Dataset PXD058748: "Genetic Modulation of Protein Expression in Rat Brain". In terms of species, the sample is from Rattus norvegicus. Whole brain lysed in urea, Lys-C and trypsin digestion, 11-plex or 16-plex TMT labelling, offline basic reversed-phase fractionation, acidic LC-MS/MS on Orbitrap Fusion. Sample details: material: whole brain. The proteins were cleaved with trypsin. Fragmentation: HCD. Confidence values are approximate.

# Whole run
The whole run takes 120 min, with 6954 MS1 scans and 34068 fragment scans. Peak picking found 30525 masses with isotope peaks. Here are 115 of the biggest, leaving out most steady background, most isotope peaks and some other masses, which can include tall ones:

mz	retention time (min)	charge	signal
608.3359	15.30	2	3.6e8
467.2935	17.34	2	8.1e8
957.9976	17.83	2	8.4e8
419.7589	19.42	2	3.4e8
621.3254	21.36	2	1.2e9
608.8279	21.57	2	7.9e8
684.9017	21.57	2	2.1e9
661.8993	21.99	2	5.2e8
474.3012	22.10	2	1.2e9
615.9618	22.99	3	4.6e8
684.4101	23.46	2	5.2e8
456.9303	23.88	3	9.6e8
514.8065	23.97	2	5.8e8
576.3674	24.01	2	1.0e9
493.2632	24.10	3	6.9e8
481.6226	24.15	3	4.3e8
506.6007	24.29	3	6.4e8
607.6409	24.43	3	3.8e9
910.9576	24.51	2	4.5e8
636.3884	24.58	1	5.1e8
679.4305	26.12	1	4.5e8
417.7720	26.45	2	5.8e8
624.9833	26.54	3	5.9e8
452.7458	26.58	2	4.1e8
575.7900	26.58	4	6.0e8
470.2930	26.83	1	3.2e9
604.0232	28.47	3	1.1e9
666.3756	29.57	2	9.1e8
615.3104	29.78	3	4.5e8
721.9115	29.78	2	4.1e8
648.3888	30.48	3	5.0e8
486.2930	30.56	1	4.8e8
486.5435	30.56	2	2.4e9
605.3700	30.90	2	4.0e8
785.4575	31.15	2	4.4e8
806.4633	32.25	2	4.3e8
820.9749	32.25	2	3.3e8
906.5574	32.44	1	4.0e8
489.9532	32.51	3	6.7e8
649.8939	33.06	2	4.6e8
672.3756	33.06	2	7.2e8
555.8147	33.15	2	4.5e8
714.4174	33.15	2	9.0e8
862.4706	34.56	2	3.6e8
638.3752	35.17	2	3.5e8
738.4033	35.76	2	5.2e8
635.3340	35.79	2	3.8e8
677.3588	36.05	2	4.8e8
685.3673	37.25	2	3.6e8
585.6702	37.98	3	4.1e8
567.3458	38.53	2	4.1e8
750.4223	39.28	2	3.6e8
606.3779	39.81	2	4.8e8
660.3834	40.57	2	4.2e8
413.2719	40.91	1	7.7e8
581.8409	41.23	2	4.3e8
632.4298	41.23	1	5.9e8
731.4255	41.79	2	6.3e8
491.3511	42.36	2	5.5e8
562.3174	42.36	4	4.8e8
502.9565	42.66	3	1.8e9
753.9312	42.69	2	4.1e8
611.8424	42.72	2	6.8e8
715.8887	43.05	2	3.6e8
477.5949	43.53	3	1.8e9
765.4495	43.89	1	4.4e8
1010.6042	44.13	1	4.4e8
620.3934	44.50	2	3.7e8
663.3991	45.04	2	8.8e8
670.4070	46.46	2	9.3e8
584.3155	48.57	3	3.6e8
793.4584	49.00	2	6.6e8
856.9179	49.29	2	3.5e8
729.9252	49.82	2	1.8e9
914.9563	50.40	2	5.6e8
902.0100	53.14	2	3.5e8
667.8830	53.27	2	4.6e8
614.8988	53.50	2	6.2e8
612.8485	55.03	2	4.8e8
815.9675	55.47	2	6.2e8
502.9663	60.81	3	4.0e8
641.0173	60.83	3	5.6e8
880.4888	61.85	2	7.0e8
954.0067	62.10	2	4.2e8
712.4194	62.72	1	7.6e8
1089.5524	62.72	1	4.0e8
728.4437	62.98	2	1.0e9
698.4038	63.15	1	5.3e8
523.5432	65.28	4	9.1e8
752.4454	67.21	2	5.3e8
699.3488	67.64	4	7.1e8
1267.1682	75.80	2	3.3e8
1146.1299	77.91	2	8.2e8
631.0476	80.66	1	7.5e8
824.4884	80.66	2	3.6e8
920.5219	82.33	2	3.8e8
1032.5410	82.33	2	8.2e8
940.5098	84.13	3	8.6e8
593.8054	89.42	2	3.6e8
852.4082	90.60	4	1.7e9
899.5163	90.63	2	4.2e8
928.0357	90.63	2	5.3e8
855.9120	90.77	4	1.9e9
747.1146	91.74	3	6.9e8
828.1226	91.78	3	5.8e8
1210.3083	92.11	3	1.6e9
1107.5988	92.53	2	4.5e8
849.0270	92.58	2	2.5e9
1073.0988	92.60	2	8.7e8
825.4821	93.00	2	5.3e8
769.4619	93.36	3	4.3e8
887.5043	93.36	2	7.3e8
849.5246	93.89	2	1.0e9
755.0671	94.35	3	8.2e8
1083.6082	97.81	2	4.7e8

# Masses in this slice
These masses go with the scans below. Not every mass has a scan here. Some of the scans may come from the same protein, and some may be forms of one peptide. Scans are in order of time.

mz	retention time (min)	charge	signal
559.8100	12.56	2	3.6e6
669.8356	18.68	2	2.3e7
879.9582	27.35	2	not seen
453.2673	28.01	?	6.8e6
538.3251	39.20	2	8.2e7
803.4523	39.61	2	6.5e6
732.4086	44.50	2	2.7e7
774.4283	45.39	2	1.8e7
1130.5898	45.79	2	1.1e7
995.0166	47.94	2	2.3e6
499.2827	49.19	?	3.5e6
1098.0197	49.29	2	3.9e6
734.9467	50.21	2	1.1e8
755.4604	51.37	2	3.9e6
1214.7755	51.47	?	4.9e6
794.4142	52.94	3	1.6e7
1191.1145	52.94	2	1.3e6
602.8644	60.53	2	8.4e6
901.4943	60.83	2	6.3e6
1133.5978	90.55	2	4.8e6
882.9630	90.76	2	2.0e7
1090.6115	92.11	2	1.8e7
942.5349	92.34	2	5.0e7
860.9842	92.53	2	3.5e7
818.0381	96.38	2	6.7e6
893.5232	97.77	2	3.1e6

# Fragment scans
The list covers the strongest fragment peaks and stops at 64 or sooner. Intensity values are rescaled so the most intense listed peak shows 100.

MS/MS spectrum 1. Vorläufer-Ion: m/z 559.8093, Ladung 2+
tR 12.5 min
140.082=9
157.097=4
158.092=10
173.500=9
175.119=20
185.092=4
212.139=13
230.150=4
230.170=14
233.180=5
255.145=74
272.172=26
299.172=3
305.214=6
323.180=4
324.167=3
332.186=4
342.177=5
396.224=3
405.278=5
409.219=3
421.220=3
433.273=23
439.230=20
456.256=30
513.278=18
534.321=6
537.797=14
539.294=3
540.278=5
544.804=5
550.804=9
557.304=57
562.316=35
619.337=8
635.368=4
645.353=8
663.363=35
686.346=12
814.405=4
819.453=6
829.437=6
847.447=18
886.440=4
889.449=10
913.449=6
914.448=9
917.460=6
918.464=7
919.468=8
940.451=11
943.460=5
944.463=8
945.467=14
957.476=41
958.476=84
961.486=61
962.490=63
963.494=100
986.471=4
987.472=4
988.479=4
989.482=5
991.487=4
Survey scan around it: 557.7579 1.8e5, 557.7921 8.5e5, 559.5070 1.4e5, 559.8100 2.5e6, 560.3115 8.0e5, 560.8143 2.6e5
What each peak is:
157.097: internal PS-CO
158.092: y1-NH3
175.119: y1
185.092: internal PS
255.145: y2-NH3
272.172: y2
305.214: intact tag
342.177: y3-NH3
405.278: a1
433.273: b1
439.230: y4-NH3
456.256: y4
534.321: a2
539.294: y5-H2O
540.278: y5-NH3
550.804: parent-H2O 2+
557.304: y5
562.316: b2
635.368: a3
645.353: b3-H2O
663.363: b3
686.346: y6
819.453: a5
829.437: b5-H2O
847.447: b5
Proposed peptide: [TMTpro]-QETPSPR
ID confidence: 98%
Other candidates: none found

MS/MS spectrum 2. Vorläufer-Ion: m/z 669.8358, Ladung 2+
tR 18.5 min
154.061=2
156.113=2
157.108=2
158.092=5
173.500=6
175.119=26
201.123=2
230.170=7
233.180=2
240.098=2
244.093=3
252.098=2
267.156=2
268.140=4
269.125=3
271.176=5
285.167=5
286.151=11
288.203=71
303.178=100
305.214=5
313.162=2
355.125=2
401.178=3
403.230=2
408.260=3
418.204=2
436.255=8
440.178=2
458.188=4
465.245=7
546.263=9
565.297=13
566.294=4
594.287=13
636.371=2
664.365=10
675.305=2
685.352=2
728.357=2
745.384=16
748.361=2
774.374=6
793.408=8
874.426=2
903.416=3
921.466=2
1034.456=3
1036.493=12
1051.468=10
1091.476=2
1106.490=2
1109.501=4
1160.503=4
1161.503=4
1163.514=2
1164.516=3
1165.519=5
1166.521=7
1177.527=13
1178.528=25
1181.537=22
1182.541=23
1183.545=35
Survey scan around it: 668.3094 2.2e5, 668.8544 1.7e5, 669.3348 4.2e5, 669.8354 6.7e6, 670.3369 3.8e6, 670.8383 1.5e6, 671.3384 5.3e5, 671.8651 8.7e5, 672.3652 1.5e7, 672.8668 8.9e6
What each peak is:
157.108: y1-H2O
158.092: y1-NH3
175.119: y1
271.176: y2-NH3
288.203: y2
305.214: intact tag
403.230: y3
458.188: internal PGSTD
465.245: b1
566.294: a2
594.287: b2
728.357: y7-NH3
745.384: y7
748.361: b4
874.426: y8
1051.468: b7
Proposed peptide: [TMTpro]-C[Carbamidomethyl]EPGSTDLR
ID confidence: 99%
Other candidates: none found

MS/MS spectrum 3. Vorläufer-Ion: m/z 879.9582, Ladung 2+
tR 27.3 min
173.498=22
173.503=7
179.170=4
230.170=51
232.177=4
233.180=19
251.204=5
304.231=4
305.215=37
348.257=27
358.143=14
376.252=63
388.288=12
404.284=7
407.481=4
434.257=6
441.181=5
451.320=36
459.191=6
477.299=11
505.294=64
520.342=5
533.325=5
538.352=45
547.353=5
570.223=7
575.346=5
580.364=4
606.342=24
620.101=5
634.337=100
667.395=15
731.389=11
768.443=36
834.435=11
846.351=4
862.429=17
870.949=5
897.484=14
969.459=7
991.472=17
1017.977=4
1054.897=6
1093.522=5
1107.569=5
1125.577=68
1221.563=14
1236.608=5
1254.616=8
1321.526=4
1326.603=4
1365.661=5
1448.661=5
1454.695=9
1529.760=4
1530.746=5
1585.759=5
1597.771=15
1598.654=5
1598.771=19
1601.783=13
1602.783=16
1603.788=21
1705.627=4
What each peak is:
305.215: intact tag
348.257: a1
358.143: internal EPM
376.252: b1
451.320: y1
459.191: internal PMET
477.299: a2
505.294: b2
520.342: y2-H2O
538.352: y2
606.342: a3
634.337: b3
667.395: y3
731.389: b4
768.443: y4
834.435: a5
862.429: b5
870.949: parent-H2O 2+
897.484: y5
991.472: b6
1107.569: y7-H2O
1125.577: y7
1221.563: b8
1236.608: y8-H2O
1254.616: y8
1365.661: y9-H2O
Proposed peptide: [TMTpro]-AEEPMETESK[TMTpro]
ID confidence: 99%
Other candidates: none found

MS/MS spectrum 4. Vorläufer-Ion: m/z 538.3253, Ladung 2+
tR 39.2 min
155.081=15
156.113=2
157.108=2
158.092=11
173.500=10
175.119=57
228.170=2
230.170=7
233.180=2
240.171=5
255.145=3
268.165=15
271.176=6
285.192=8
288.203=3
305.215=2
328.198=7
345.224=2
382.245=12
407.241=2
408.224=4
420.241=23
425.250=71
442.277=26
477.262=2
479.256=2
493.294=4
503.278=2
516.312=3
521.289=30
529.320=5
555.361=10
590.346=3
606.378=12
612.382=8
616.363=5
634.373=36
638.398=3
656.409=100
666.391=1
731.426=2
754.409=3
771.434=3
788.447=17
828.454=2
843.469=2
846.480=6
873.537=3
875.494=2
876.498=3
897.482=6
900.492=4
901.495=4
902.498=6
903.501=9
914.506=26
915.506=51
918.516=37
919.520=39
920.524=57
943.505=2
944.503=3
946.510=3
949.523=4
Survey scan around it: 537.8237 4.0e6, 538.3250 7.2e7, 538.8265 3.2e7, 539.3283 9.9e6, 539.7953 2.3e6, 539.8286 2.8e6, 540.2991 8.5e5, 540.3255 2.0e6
What each peak is:
155.081: internal PG
157.108: y1-H2O
158.092: y1-NH3
175.119: y1
268.165: internal LPG
271.176: y2-NH3
288.203: y2
305.215: intact tag
328.198: y3-NH3
345.224: y3
420.241: b1
425.250: y4-NH3
442.277: y4
493.294: a2
503.278: b2-H2O
521.289: b2
529.320: parent-H2O 2+
555.361: y5
606.378: a3
616.363: b3-H2O
634.373: b3
638.398: y6-H2O
656.409: y6
731.426: b4
788.447: b5
Proposed peptide: [TMTpro]-DTLPGLR
ID confidence: 99%
Other candidates: none found

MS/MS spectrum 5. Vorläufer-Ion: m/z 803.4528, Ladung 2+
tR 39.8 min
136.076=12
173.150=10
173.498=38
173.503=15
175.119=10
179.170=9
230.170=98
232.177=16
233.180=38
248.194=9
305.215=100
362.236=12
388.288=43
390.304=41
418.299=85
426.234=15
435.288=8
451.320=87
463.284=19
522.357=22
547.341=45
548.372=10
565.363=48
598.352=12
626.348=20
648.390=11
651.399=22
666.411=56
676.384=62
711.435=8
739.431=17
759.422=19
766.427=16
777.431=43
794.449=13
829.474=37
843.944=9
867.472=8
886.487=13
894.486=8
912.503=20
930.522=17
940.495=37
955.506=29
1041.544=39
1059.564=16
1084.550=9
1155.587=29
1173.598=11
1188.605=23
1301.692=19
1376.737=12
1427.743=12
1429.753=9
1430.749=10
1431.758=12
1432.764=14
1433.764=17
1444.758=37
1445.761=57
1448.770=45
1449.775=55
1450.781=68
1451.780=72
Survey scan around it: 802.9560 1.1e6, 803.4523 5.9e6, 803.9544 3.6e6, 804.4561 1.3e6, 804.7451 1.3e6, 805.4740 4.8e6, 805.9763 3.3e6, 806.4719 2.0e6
What each peak is:
136.076: imm. Y
305.215: intact tag
390.304: a1
418.299: b1
451.320: y1
547.341: b2
565.363: y2
648.390: a3
666.411: y3
676.384: b3
759.422: b4-H2O
777.431: b4
794.449: parent-H2O 2+
829.474: y4
912.503: y5-H2O
930.522: y5
940.495: b5
1041.544: b6
1059.564: y6
1155.587: b7
1188.605: y7
Proposed peptide: [TMTpro]-LEETYTNK[TMTpro]
ID confidence: 99%
Other candidates: none found

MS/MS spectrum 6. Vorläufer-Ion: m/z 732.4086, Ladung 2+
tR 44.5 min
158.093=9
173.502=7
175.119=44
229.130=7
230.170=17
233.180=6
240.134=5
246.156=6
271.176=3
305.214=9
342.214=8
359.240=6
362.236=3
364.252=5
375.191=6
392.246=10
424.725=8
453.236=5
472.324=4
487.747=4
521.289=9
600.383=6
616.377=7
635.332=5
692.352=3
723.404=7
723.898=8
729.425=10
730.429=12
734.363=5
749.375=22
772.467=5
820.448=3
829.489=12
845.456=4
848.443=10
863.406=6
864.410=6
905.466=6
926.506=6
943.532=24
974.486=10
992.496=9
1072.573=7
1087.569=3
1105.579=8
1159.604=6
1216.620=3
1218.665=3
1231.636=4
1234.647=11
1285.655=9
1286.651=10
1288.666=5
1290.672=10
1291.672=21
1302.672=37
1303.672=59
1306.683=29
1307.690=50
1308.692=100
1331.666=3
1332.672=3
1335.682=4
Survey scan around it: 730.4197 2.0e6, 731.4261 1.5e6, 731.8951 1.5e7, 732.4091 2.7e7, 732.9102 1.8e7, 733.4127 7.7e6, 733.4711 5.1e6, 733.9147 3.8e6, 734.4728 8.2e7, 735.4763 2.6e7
What each peak is:
158.093: y1-NH3
175.119: y1
229.130: y2-NH3
246.156: y2
305.214: intact tag
342.214: y3-NH3
359.240: y3
364.252: a1
392.246: b1
472.324: y4
521.289: b2
616.377: y6
635.332: b3
692.352: b4
723.404: parent-H2O 2+
723.898: parent-NH3 2+
749.375: b5
772.467: y8
820.448: a6
829.489: y9
848.443: b6
905.466: b7
926.506: y10-NH3
943.532: y10
974.486: b8-H2O
992.496: b8
1072.573: y11
1087.569: b9-H2O
1105.579: b9
1218.665: b10
Proposed peptide: [TMTpro]-SENGGVGSLLAR
ID confidence: 99%
Other candidates: none found
Further peaks fit a co-eluting peptide: [TMTpro]-GGAEDELQALR/2 at m/z 731.89, with y5 600.383, y6 729.425, b5 734.363, b6 863.406, b10 1288.666

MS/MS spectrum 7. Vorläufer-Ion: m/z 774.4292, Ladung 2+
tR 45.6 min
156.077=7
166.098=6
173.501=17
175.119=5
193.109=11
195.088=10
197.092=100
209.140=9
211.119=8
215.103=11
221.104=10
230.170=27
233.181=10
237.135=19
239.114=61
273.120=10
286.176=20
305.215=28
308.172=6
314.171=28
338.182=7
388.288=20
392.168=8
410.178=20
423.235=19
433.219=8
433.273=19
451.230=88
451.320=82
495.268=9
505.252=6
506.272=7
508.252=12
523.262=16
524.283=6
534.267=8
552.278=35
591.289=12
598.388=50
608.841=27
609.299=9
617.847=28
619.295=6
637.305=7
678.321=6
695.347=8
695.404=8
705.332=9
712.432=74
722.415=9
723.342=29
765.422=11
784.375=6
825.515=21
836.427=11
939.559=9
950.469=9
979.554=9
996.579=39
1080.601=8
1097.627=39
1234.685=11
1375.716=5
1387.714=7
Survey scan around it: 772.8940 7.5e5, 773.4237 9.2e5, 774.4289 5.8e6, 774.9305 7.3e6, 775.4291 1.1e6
What each peak is:
197.092: b2-H2O
209.140: internal VH-CO
211.119: internal HT-CO
215.103: b2
221.104: internal HT-H2O
237.135: internal VH
239.114: internal HT
273.120: internal TGN
286.176: a3
305.215: intact tag
308.172: internal AVH
314.171: b3
338.182: internal VHT
410.178: internal HTGN
423.235: a4
433.219: b4-H2O
451.230: b4
451.320: y1
524.283: a5
534.267: b5-H2O
552.278: b5
591.289: b6-H2O
598.388: y2
608.841: y8-H2O 2+
609.299: b6
617.847: y8 2+
695.347: a7
695.404: y3-NH3
705.332: b7-H2O
712.432: y3
723.342: b7
765.422: parent-H2O 2+
825.515: y4
836.427: b8
939.559: y5
950.469: b9
979.554: y6-NH3
996.579: y6
1080.601: y7-NH3
1097.627: y7
1234.685: y8
Proposed peptide: [Acetyl]-TAVHTGNINFK[TMTpro]
ID confidence: 99%
Other candidates: none found

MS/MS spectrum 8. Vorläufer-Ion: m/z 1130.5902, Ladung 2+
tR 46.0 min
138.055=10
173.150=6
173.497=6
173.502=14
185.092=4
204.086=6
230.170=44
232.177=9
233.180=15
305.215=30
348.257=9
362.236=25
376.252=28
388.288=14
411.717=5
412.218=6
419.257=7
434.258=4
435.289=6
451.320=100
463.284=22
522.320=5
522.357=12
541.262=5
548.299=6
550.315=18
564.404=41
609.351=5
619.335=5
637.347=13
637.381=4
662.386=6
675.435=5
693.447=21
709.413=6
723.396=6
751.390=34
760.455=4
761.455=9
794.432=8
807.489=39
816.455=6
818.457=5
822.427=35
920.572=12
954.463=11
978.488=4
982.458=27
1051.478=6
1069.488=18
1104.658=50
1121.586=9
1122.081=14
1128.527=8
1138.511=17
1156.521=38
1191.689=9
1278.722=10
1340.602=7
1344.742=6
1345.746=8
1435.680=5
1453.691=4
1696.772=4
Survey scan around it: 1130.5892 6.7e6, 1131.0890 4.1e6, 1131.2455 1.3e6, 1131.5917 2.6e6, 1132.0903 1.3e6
What each peak is:
185.092: internal SP
305.215: intact tag
362.236: b1
412.218: internal PSIN
435.289: a2
451.320: y1
463.284: b2
522.320: a3
541.262: internal PSINE
550.315: b3
564.404: y2
609.351: a4
619.335: b4-H2O
637.347: b4
675.435: y3-H2O
693.447: y3
723.396: a5
751.390: b5
794.432: a6
807.489: y4
822.427: b6
920.572: y5
954.463: a7
982.458: b7
1051.478: b8-H2O
1069.488: b8
1104.658: y7
1121.586: parent-H2O 2+
1122.081: parent-NH3 2+
1128.527: a9
1138.511: b9-H2O
1156.521: b9
1191.689: y8
1278.722: y9
1340.602: b11
1435.680: b12-H2O
1453.691: b12
1696.772: b14
Proposed peptide: [TMTpro]-GTSSNAC[Carbamidomethyl]SSPSINELK[TMTpro]
ID confidence: 99%
Other candidates: none found

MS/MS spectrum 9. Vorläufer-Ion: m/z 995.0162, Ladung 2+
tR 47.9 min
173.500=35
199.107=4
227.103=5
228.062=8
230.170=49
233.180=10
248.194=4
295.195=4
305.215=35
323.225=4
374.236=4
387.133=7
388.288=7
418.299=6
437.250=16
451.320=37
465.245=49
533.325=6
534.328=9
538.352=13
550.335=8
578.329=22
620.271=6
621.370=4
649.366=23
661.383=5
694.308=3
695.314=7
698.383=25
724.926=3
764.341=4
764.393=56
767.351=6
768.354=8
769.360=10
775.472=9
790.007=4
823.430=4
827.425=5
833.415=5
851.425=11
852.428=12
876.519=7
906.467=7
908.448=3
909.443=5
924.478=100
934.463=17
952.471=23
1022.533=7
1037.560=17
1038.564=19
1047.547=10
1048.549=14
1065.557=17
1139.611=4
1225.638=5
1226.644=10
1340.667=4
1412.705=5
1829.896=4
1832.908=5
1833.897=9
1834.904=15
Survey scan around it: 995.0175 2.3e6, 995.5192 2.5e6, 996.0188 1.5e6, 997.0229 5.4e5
What each peak is:
199.107: internal PE-CO
227.103: internal PE
305.215: intact tag
387.133: internal PEC[Carbamidomethyl]
437.250: a1
451.320: y1
465.245: b1
538.352: y2
550.335: a2
578.329: b2
621.370: a3
649.366: b3
698.383: y3
764.393: b4
823.430: a5
827.425: y4
833.415: b5-H2O
851.425: b5
852.428: b5 13C
906.467: y5-H2O
924.478: y5
934.463: b6-H2O
952.471: b6
1037.560: y6
1038.564: y6 13C
1047.547: b7-H2O
1065.557: b7
1225.638: y8
1340.667: y9
Proposed peptide: [TMTpro]-C[Carbamidomethyl]LADSTLPEC[Carbamidomethyl]SK[TMTpro]
ID confidence: 99%
Other candidates: none found

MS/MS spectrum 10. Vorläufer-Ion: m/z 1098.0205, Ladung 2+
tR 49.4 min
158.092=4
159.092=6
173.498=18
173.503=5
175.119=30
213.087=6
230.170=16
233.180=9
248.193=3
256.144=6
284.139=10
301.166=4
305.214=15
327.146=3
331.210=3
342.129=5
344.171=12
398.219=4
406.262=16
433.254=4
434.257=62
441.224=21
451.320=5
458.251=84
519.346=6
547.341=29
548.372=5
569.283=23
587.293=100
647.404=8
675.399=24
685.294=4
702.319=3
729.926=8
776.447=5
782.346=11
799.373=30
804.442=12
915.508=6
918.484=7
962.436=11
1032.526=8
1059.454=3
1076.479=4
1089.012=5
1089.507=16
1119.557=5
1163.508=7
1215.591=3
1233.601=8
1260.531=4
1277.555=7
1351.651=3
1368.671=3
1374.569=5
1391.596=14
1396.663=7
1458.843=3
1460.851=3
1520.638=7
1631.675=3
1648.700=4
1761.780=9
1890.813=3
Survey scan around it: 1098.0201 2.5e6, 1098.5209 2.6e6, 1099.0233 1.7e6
What each peak is:
158.092: y1-NH3
159.092: imm. W
175.119: y1
213.087: internal PD
256.144: internal PW-CO
284.139: internal PW
305.214: intact tag
342.129: internal PDE
344.171: y2-NH3
406.262: a1
434.257: b1
441.224: y3-NH3
458.251: y3
519.346: a2
547.341: b2
569.283: y4-H2O
587.293: y4
647.404: a3
675.399: b3
685.294: y5-NH3
702.319: y5
776.447: a4
782.346: y6-NH3
799.373: y6
804.442: b4
918.484: b5
962.436: y7
1032.526: b6
1059.454: y8-NH3
1076.479: y8
1089.012: parent-H2O 2+
1089.507: parent-NH3 2+
1119.557: b7
1163.508: y9
1215.591: b8-H2O
1233.601: b8
1260.531: y10-NH3
1277.555: y10
1368.671: a9
1374.569: y11-NH3
1391.596: y11
1396.663: b9
1520.638: y12
1631.675: y13-NH3
1648.700: y13
1761.780: y14
Proposed peptide: [TMTpro]-ELQENNSNYPDEPWR
ID confidence: 99%
Other candidates: none found

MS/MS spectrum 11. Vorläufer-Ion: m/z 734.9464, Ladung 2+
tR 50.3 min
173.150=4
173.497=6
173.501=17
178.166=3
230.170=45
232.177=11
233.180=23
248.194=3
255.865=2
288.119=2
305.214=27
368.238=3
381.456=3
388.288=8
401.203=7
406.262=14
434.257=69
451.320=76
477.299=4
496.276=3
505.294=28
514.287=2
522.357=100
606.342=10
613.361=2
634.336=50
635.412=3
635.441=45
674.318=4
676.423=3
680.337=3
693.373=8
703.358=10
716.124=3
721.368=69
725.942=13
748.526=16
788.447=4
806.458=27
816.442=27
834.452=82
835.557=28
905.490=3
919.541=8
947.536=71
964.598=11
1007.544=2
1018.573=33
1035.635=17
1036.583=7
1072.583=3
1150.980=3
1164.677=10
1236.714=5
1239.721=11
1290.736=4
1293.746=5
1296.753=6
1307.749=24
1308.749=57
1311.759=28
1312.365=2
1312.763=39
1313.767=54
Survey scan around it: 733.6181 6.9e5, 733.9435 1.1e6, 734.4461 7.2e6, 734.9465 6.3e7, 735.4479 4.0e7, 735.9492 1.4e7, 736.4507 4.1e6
What each peak is:
288.119: internal AES
305.214: intact tag
401.203: internal AESL
406.262: a1
434.257: b1
451.320: y1
477.299: a2
505.294: b2
522.357: y2
606.342: a3
634.336: b3
635.441: y3
693.373: a4
703.358: b4-H2O
721.368: b4
725.942: parent-H2O 2+
748.526: y4
806.458: a5
816.442: b5-H2O
834.452: b5
835.557: y5
919.541: a6
947.536: b6
964.598: y6
1018.573: b7
1035.635: y7
Proposed peptide: [TMTpro]-EAESLIAK[TMTpro]
ID confidence: 99%
Other candidates: none found

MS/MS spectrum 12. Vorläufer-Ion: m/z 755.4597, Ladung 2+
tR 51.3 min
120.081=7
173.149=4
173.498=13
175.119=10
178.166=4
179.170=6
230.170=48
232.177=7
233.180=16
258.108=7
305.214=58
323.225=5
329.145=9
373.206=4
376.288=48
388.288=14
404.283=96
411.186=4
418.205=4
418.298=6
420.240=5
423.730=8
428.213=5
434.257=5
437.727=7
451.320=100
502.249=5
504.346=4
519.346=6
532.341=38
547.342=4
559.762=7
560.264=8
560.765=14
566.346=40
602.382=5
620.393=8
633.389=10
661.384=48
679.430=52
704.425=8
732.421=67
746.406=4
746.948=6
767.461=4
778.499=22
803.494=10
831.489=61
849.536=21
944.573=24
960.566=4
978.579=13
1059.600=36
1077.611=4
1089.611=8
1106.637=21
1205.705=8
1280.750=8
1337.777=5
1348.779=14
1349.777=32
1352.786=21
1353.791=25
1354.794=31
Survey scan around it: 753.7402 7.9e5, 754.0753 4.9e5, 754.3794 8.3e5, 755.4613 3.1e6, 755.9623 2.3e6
What each peak is:
258.108: internal QE
305.214: intact tag
329.145: internal QEA
376.288: a1
404.283: b1
428.213: internal QEAV
451.320: y1
504.346: a2
532.341: b2
566.346: y2
633.389: a3
661.384: b3
679.430: y3
704.425: a4
732.421: b4
746.948: parent-NH3 2+
778.499: y4
803.494: a5
831.489: b5
849.536: y5
944.573: b6
960.566: y6-H2O
978.579: y6
1059.600: b7
1089.611: y7-NH3
1106.637: y7
Proposed peptide: [TMTpro]-VQEAVLDK[TMTpro]
ID confidence: 99%
Other candidates: none found

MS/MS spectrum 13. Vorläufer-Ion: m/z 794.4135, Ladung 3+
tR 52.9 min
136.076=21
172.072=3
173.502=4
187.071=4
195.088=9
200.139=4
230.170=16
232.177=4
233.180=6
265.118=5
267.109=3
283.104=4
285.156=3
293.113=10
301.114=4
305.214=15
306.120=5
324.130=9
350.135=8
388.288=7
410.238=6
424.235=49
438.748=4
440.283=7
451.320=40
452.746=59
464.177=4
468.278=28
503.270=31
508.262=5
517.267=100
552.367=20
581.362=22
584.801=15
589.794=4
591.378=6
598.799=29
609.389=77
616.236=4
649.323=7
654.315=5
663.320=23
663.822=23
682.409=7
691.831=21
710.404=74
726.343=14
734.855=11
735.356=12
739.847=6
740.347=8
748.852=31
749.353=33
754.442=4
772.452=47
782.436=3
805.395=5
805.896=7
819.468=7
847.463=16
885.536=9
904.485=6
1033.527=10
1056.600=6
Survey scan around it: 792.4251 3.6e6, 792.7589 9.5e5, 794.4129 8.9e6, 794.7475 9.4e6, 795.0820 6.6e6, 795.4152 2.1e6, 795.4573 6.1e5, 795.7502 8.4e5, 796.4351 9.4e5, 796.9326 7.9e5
What each peak is:
136.076: imm. Y
172.072: internal GN
187.071: internal GE
195.088: internal HG
265.118: internal EY-CO
267.109: internal EH
283.104: internal EGN-H2O
285.156: internal GNL
293.113: internal EY
301.114: internal EGN
305.214: intact tag
306.120: internal EHG-H2O
324.130: internal EHG
350.135: internal GEY
424.235: b4 2+
440.283: a1
451.320: y1
452.746: b5 2+
464.177: internal YEGN
468.278: b1
508.262: b6-H2O 2+
517.267: b6 2+
552.367: y2
581.362: b2
589.794: b7-H2O 2+
591.378: y3-H2O
598.799: b7 2+
609.389: y3
654.315: b8-H2O 2+
663.320: b8 2+
663.822: b8 2+ 13C
682.409: a3
691.831: b9 2+
710.404: b3
739.847: b10-H2O 2+
740.347: b10-H2O 2+ 13C
748.852: b10 2+
749.353: b10 2+ 13C
754.442: y4-H2O
772.452: y4
805.395: b11 2+
805.896: b11 2+ 13C
819.468: a4
847.463: b4
885.536: y5
904.485: b5
1033.527: b6
1056.600: y7
Proposed peptide: [TMTpro]-YLEHGEYEGNLYGTK[TMTpro]
ID confidence: 99%
Other candidates: none found

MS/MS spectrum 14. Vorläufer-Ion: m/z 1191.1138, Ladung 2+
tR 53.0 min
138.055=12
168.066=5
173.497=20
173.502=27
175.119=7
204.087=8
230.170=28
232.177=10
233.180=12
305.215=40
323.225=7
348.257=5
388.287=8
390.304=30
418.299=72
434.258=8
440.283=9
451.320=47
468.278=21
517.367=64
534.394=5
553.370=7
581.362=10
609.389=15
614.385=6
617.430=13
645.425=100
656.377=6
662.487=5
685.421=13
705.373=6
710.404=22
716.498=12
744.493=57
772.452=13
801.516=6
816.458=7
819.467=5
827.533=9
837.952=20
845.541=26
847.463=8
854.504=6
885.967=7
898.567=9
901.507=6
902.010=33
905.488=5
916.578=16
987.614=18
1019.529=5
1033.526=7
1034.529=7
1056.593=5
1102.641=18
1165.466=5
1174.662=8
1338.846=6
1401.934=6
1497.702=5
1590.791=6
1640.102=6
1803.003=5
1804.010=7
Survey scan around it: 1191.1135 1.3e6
Same neutral mass as scan 13, in a different charge state and at about the same time. The peaks in common include scan 13's b2, b3, b4, b6, y1, y3, y4 and y7.
What each peak is:
305.215: intact tag
440.283: a1
451.320: y1
468.278: b1
553.370: a2
581.362: b2
609.389: y3
710.404: b3
772.452: y4
819.467: a4
847.463: b4
1033.526: b6
1034.529: b6 13C
1056.593: y7
Proposed peptide: [TMTpro]-YLEHGEYEGNLYGTK[TMTpro]
ID confidence: 99%
Other candidates: none found

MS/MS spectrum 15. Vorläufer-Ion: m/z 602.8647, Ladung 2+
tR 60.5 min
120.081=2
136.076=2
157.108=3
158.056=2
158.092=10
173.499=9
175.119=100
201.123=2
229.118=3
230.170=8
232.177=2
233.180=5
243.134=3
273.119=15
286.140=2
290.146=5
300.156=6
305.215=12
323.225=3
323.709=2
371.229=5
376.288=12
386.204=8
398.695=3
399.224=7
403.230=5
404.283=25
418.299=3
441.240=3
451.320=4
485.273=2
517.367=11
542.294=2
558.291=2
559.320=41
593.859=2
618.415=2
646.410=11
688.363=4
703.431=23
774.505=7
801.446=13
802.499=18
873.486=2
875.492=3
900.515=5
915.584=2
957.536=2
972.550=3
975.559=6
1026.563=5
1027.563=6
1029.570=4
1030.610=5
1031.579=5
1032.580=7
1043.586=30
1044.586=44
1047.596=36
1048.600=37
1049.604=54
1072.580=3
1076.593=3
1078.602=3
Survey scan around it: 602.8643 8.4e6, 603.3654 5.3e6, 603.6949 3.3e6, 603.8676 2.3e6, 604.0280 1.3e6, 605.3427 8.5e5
What each peak is:
157.108: y1-H2O
158.092: y1-NH3
175.119: y1
201.123: internal ID-CO
229.118: internal ID
243.134: internal LE
273.119: y2-NH3
286.140: internal EGV
290.146: y2
300.156: internal LEG
305.215: intact tag
376.288: a1
386.204: y3-NH3
399.224: internal LEGV
403.230: y3
404.283: b1
485.273: y4-NH3
517.367: b2
542.294: y5-NH3
559.320: y5
593.859: parent-H2O 2+
618.415: a3
646.410: b3
688.363: y6
703.431: b4
774.505: a5
801.446: y7
802.499: b5
915.584: b6
1030.610: b7
Proposed peptide: [TMTpro]-VLEGVIDR
ID confidence: 99%
Other candidates: none found

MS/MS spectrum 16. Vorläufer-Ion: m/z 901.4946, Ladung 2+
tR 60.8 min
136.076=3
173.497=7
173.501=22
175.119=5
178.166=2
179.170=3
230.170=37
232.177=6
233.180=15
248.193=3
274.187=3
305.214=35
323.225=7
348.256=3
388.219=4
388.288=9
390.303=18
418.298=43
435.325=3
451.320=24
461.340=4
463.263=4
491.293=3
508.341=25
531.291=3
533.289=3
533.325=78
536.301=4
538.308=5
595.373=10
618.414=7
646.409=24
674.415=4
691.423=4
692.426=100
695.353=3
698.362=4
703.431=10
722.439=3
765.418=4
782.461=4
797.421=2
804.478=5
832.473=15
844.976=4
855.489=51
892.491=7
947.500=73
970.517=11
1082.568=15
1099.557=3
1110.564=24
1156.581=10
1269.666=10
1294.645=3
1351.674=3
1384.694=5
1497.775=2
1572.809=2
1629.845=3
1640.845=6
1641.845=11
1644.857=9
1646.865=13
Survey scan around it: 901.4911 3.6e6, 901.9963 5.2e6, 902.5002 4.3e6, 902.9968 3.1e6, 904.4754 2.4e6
What each peak is:
136.076: imm. Y
305.214: intact tag
390.303: a1
418.298: b1
451.320: y1
508.341: y2
533.325: b2
595.373: y3
618.414: a3
646.409: b3
674.415: y4-H2O
692.426: y4
703.431: b4
804.478: a5
832.473: b5
855.489: y5
892.491: parent-H2O 2+
947.500: b6
970.517: y6
1082.568: a7
1099.557: y7
1110.564: b7
1156.581: y8
1269.666: y9
1294.645: b9
1351.674: b10
1384.694: y10
Proposed peptide: [TMTpro]-LDLGEDYPSGK[TMTpro]
ID confidence: 99%
Other candidates: none found

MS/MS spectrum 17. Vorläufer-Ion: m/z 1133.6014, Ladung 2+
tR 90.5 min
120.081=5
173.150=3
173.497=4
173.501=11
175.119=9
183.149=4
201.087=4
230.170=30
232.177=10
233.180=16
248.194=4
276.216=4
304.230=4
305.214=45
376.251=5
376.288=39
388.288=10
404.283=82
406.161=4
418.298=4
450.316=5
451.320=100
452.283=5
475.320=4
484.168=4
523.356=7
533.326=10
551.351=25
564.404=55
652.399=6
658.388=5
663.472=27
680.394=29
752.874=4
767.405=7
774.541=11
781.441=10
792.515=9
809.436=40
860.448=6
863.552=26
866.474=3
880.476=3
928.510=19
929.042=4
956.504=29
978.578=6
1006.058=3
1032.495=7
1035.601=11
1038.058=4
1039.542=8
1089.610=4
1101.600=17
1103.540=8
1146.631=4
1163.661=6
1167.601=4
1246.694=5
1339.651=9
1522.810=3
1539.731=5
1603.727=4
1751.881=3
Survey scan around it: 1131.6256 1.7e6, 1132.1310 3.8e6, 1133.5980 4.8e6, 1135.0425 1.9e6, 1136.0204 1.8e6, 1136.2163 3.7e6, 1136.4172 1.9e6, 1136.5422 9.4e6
What each peak is:
120.081: imm. F
201.087: internal AE
305.214: intact tag
376.288: a1
404.283: b1
406.161: internal FEE
451.320: y1
523.356: a2
551.351: b2
564.404: y2
652.399: a3
663.472: y3
680.394: b3
781.441: a4
792.515: y4
809.436: b4
863.552: y5
928.510: a5
956.504: b5
978.578: y6
1035.601: y7
1039.542: b6-CH4SO
1101.600: parent-CH4SO 2+
1103.540: b6
1146.631: y8-NH3
1163.661: y8
1167.601: b7-CH4SO
1246.694: y9-CH4SO
1339.651: b9-CH4SO
1522.810: y11-CH4SO
1539.731: b11-CH4SO
1603.727: b11
1751.881: b13-CH4SO
Proposed peptide: [TMTpro]-VFEEFM[Oxidation]QGDAEVLK[TMTpro]
ID confidence: 99%
Other candidates: none found

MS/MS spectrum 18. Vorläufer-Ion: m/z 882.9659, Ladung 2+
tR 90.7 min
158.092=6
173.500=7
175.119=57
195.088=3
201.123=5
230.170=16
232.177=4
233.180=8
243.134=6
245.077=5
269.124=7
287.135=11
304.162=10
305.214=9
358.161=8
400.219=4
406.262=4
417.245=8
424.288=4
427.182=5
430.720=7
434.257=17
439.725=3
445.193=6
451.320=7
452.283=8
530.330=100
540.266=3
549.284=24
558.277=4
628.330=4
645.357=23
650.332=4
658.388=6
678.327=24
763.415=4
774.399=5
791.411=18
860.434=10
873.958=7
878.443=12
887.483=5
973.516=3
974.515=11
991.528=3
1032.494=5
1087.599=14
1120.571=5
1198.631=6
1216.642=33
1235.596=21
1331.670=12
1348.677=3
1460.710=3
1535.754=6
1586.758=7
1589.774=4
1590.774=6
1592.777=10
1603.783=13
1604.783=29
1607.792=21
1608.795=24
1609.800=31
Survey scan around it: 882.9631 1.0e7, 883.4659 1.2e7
What each peak is:
158.092: y1-NH3
175.119: y1
201.123: internal IS
243.134: internal EI
245.077: internal DE
287.135: y2-NH3
304.162: y2
305.214: intact tag
358.161: internal DEI
400.219: y3-NH3
406.262: a1
417.245: y3
434.257: b1
445.193: internal DEIS
530.330: y4
549.284: b2
628.330: y5-NH3
645.357: y5
650.332: a3
678.327: b3
763.415: a4
774.399: y6
791.411: b4
860.434: b5-H2O
873.958: parent-H2O 2+
878.443: b5
887.483: y7
973.516: b6-H2O
974.515: y8
991.528: b6
1087.599: y9
1120.571: b7
1198.631: y10-H2O
1216.642: y10
1235.596: b8
1331.670: y11
1348.677: b9
Proposed peptide: [TMTpro]-EDEISLEDLIER
ID confidence: 99%
Other candidates: none found

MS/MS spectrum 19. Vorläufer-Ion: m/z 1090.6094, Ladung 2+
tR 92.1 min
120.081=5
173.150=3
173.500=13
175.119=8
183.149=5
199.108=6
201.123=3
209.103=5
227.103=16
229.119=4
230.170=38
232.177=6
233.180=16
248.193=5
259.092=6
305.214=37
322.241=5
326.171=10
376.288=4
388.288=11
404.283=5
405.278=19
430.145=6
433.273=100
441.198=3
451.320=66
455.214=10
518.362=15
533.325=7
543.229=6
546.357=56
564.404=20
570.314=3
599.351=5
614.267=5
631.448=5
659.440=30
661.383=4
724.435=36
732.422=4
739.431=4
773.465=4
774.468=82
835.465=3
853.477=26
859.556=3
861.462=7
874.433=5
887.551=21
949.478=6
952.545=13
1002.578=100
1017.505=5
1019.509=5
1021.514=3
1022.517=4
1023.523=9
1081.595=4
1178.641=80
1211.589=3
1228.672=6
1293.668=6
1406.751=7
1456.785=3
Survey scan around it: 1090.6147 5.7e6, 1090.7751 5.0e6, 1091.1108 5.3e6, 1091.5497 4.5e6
What each peak is:
199.108: internal PE-CO
201.123: internal LD-CO
227.103: internal PE
229.119: internal LD
305.214: intact tag
326.171: internal LDP
405.278: a1
433.273: b1
441.198: internal DLDP
451.320: y1
455.214: internal LDPE
518.362: a2
546.357: b2
564.404: y2
631.448: a3
659.440: b3
724.435: y3
774.468: b4
835.465: y4-H2O
853.477: y4
859.556: a5
887.551: b5
952.545: y5
1002.578: b6
1081.595: y6
1178.641: y7
1228.672: b8
1293.668: y8
1406.751: y9
1456.785: b10
Proposed peptide: [TMTpro]-QLLDLDPEVEC[Carbamidomethyl]LK[TMTpro]
ID confidence: 99%
Other candidates: none found

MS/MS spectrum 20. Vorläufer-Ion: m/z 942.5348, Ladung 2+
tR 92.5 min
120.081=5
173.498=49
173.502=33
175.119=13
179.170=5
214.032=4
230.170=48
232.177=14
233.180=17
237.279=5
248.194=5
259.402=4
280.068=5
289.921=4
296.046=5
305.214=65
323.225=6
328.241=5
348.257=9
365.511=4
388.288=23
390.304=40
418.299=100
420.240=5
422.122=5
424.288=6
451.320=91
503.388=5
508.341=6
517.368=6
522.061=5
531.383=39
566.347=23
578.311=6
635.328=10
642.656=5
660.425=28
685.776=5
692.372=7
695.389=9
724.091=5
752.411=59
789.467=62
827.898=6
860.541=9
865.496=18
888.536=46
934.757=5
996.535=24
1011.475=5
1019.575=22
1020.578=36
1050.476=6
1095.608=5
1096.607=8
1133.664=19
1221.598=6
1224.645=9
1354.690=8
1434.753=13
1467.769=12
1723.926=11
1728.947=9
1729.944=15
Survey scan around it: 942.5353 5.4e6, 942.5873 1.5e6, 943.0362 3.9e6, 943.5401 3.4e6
What each peak is:
305.214: intact tag
390.304: a1
418.299: b1
451.320: y1
503.388: a2
531.383: b2
566.347: y2
660.425: b3
695.389: y3
752.411: y4
789.467: b4
860.541: a5
865.496: y5
888.536: b5
996.535: y6
1019.575: b6
1095.608: y7
1224.645: y8
Proposed peptide: [TMTpro]-LIEEVMIGEDK[TMTpro]
ID confidence: 99%
Other candidates: none found

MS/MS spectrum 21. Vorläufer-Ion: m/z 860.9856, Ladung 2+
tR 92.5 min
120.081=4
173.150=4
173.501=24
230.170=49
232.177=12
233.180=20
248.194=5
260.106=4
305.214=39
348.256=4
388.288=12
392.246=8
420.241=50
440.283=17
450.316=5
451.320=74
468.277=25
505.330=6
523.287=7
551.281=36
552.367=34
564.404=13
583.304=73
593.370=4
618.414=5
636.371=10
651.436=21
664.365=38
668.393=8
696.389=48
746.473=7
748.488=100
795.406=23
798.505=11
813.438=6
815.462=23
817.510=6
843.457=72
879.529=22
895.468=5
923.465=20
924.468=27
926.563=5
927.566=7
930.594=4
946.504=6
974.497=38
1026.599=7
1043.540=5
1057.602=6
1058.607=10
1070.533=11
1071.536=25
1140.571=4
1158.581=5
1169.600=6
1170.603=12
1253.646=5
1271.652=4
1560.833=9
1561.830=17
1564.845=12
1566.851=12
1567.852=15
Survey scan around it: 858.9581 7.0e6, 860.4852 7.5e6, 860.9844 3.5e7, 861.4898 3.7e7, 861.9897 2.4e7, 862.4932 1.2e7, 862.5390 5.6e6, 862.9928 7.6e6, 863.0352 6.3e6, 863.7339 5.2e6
What each peak is:
120.081: imm. F
305.214: intact tag
392.246: a1
420.241: b1
451.320: y1
523.287: a2
551.281: b2
552.367: y2
636.371: a3
651.436: y3
664.365: b3
795.406: b4
798.505: y4
895.468: a5
923.465: b5
926.563: y5
1057.602: y6
1070.533: b6
1169.600: b7
Proposed peptide: [TMTpro]-DMLMQFVTK[TMTpro]
ID confidence: 99%
Other candidates: none found

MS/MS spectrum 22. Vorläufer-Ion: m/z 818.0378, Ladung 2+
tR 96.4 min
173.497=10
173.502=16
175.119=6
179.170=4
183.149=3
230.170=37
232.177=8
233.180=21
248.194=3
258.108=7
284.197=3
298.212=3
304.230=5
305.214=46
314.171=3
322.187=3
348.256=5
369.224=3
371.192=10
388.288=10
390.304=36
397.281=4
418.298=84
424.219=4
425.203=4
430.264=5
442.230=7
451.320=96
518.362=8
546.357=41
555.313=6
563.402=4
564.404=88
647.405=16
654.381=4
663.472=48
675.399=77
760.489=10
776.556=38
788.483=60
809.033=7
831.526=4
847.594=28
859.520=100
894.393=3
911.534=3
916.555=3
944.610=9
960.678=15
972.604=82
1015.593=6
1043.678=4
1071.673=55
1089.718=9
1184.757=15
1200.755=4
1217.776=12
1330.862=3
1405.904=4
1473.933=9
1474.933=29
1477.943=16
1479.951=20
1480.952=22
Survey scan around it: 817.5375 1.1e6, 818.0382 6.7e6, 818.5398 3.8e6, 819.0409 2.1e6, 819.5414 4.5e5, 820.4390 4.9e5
What each peak is:
258.108: internal QE
284.197: internal ALV
298.212: internal LAL
305.214: intact tag
314.171: internal ELA
371.192: internal QEL
390.304: a1
397.281: internal LALV
418.298: b1
442.230: internal QELA
451.320: y1
518.362: a2
546.357: b2
564.404: y2
647.405: a3
663.472: y3
675.399: b3
760.489: a4
776.556: y4
788.483: b4
809.033: parent-H2O 2+
831.526: a5
847.594: y5
859.520: b5
944.610: a6
960.678: y6
972.604: b6
1043.678: a7
1071.673: b7
1089.718: y7
1184.757: b8
1200.755: y8-NH3
1217.776: y8
Proposed peptide: [TMTpro]-LQELALVLK[TMTpro]
ID confidence: 99%
Other candidates: none found

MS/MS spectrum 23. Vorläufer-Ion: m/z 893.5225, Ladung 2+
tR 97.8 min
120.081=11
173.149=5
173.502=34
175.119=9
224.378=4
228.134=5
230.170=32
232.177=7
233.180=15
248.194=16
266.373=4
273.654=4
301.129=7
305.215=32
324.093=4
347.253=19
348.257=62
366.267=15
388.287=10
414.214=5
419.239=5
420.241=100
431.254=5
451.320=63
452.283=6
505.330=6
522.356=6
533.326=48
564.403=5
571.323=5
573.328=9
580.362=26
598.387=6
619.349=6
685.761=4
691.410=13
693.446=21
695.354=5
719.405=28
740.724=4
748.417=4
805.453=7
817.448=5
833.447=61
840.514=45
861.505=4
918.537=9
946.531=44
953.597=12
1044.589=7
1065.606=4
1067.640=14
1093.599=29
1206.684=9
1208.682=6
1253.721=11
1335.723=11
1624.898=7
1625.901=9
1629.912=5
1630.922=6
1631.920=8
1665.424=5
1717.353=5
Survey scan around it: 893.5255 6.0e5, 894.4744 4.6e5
What each peak is:
120.081: imm. F
228.134: internal NI
301.129: internal WN
305.215: intact tag
414.214: internal IWN
420.241: b1
451.320: y1
505.330: a2
533.326: b2
580.362: y2
691.410: a3
693.446: y3
719.405: b3
805.453: a4
833.447: b4
840.514: y4
918.537: a5
946.531: b5
953.597: y5
1065.606: a6
1067.640: y6
1093.599: b6
1206.684: b7
1253.721: y7
1335.723: b8
Proposed peptide: [TMTpro]-DIWNIFLEK[TMTpro]
ID confidence: 99%
Other candidates: none found

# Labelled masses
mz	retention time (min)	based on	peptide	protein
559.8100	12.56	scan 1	[TMTpro]-QETPSPR	Reps2
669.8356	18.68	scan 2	[TMTpro]-C[Carbamidomethyl]EPGSTDLR	Sgip1
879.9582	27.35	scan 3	[TMTpro]-AEEPMETESK[TMTpro]	Chd4
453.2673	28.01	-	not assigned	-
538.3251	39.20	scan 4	[TMTpro]-DTLPGLR	Dnm1
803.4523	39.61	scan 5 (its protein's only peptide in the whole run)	[TMTpro]-LEETYTNK[TMTpro]	Hmgcs2 (rests on one peptide)
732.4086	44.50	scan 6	[TMTpro]-SENGGVGSLLAR	Sgip1
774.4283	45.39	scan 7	[Acetyl]-TAVHTGNINFK[TMTpro]	Ctnna1
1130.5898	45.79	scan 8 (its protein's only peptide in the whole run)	[TMTpro]-GTSSNAC[Carbamidomethyl]SSPSINELK[TMTpro]	Cd38 (rests on one peptide)
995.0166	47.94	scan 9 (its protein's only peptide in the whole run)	[TMTpro]-C[Carbamidomethyl]LADSTLPEC[Carbamidomethyl]SK[TMTpro]	Afm (rests on one peptide)
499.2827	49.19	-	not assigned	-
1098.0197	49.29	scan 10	[TMTpro]-ELQENNSNYPDEPWR	Reps2
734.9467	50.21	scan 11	[TMTpro]-EAESLIAK[TMTpro]	Cct2
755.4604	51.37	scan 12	[TMTpro]-VQEAVLDK[TMTpro]	Golph3
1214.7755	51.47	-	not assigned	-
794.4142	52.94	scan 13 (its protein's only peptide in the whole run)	[TMTpro]-YLEHGEYEGNLYGTK[TMTpro]	Pals2 (rests on one peptide)
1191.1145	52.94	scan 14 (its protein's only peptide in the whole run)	[TMTpro]-YLEHGEYEGNLYGTK[TMTpro]	Pals2 (rests on one peptide)
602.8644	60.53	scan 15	[TMTpro]-VLEGVIDR	Trim9
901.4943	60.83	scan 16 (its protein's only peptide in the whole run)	[TMTpro]-LDLGEDYPSGK[TMTpro]	Dhx15 (rests on one peptide)
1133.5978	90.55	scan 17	[TMTpro]-VFEEFM[Oxidation]QGDAEVLK[TMTpro]	Itpka
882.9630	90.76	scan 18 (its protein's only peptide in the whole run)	[TMTpro]-EDEISLEDLIER	Zc3h15 (rests on one peptide)
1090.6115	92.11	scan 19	[TMTpro]-QLLDLDPEVEC[Carbamidomethyl]LK[TMTpro]	Golph3
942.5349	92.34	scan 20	[TMTpro]-LIEEVMIGEDK[TMTpro]	Cct2
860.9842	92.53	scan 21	[TMTpro]-DMLMQFVTK[TMTpro]	Dnm1
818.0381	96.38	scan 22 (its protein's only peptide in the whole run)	[TMTpro]-LQELALVLK[TMTpro]	Tmem120a (rests on one peptide)
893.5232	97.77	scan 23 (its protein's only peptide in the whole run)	[TMTpro]-DIWNIFLEK[TMTpro]	Arhgef11 (rests on one peptide)

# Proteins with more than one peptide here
- Scans 1 and 10: 2 peptides of Similar to RalBP1 associated Eps domain containing protein 2 (RalBP1-interacting protein 2) (Predicted) (Reps2, A6K2P2). These scans cover residues 170-176 and 251-265 of its 649 residues.
- Scans 2 and 6: 2 peptides of SH3-containing GRB2-like protein 3-interacting protein 1 (Sgip1, P0DJJ3). These scans cover residues 695-703 and 762-773 of its 827 residues.
- Scans 4 and 21: 2 peptides of Dynamin-1 (Dnm1, P21575). These scans cover residues 158-166 and 291-297 of its 864 residues.
- Scans 11 and 20: 2 peptides of T-complex protein 1 subunit beta (Cct2, Q5XIM9). These scans cover residues 112-119 and 348-358 of its 535 residues.
- Scans 12 and 19: 2 peptides of Golgi phosphoprotein 3 (Golph3, Q9ERE4). These scans cover residues 217-224 and 270-282 of its 298 residues.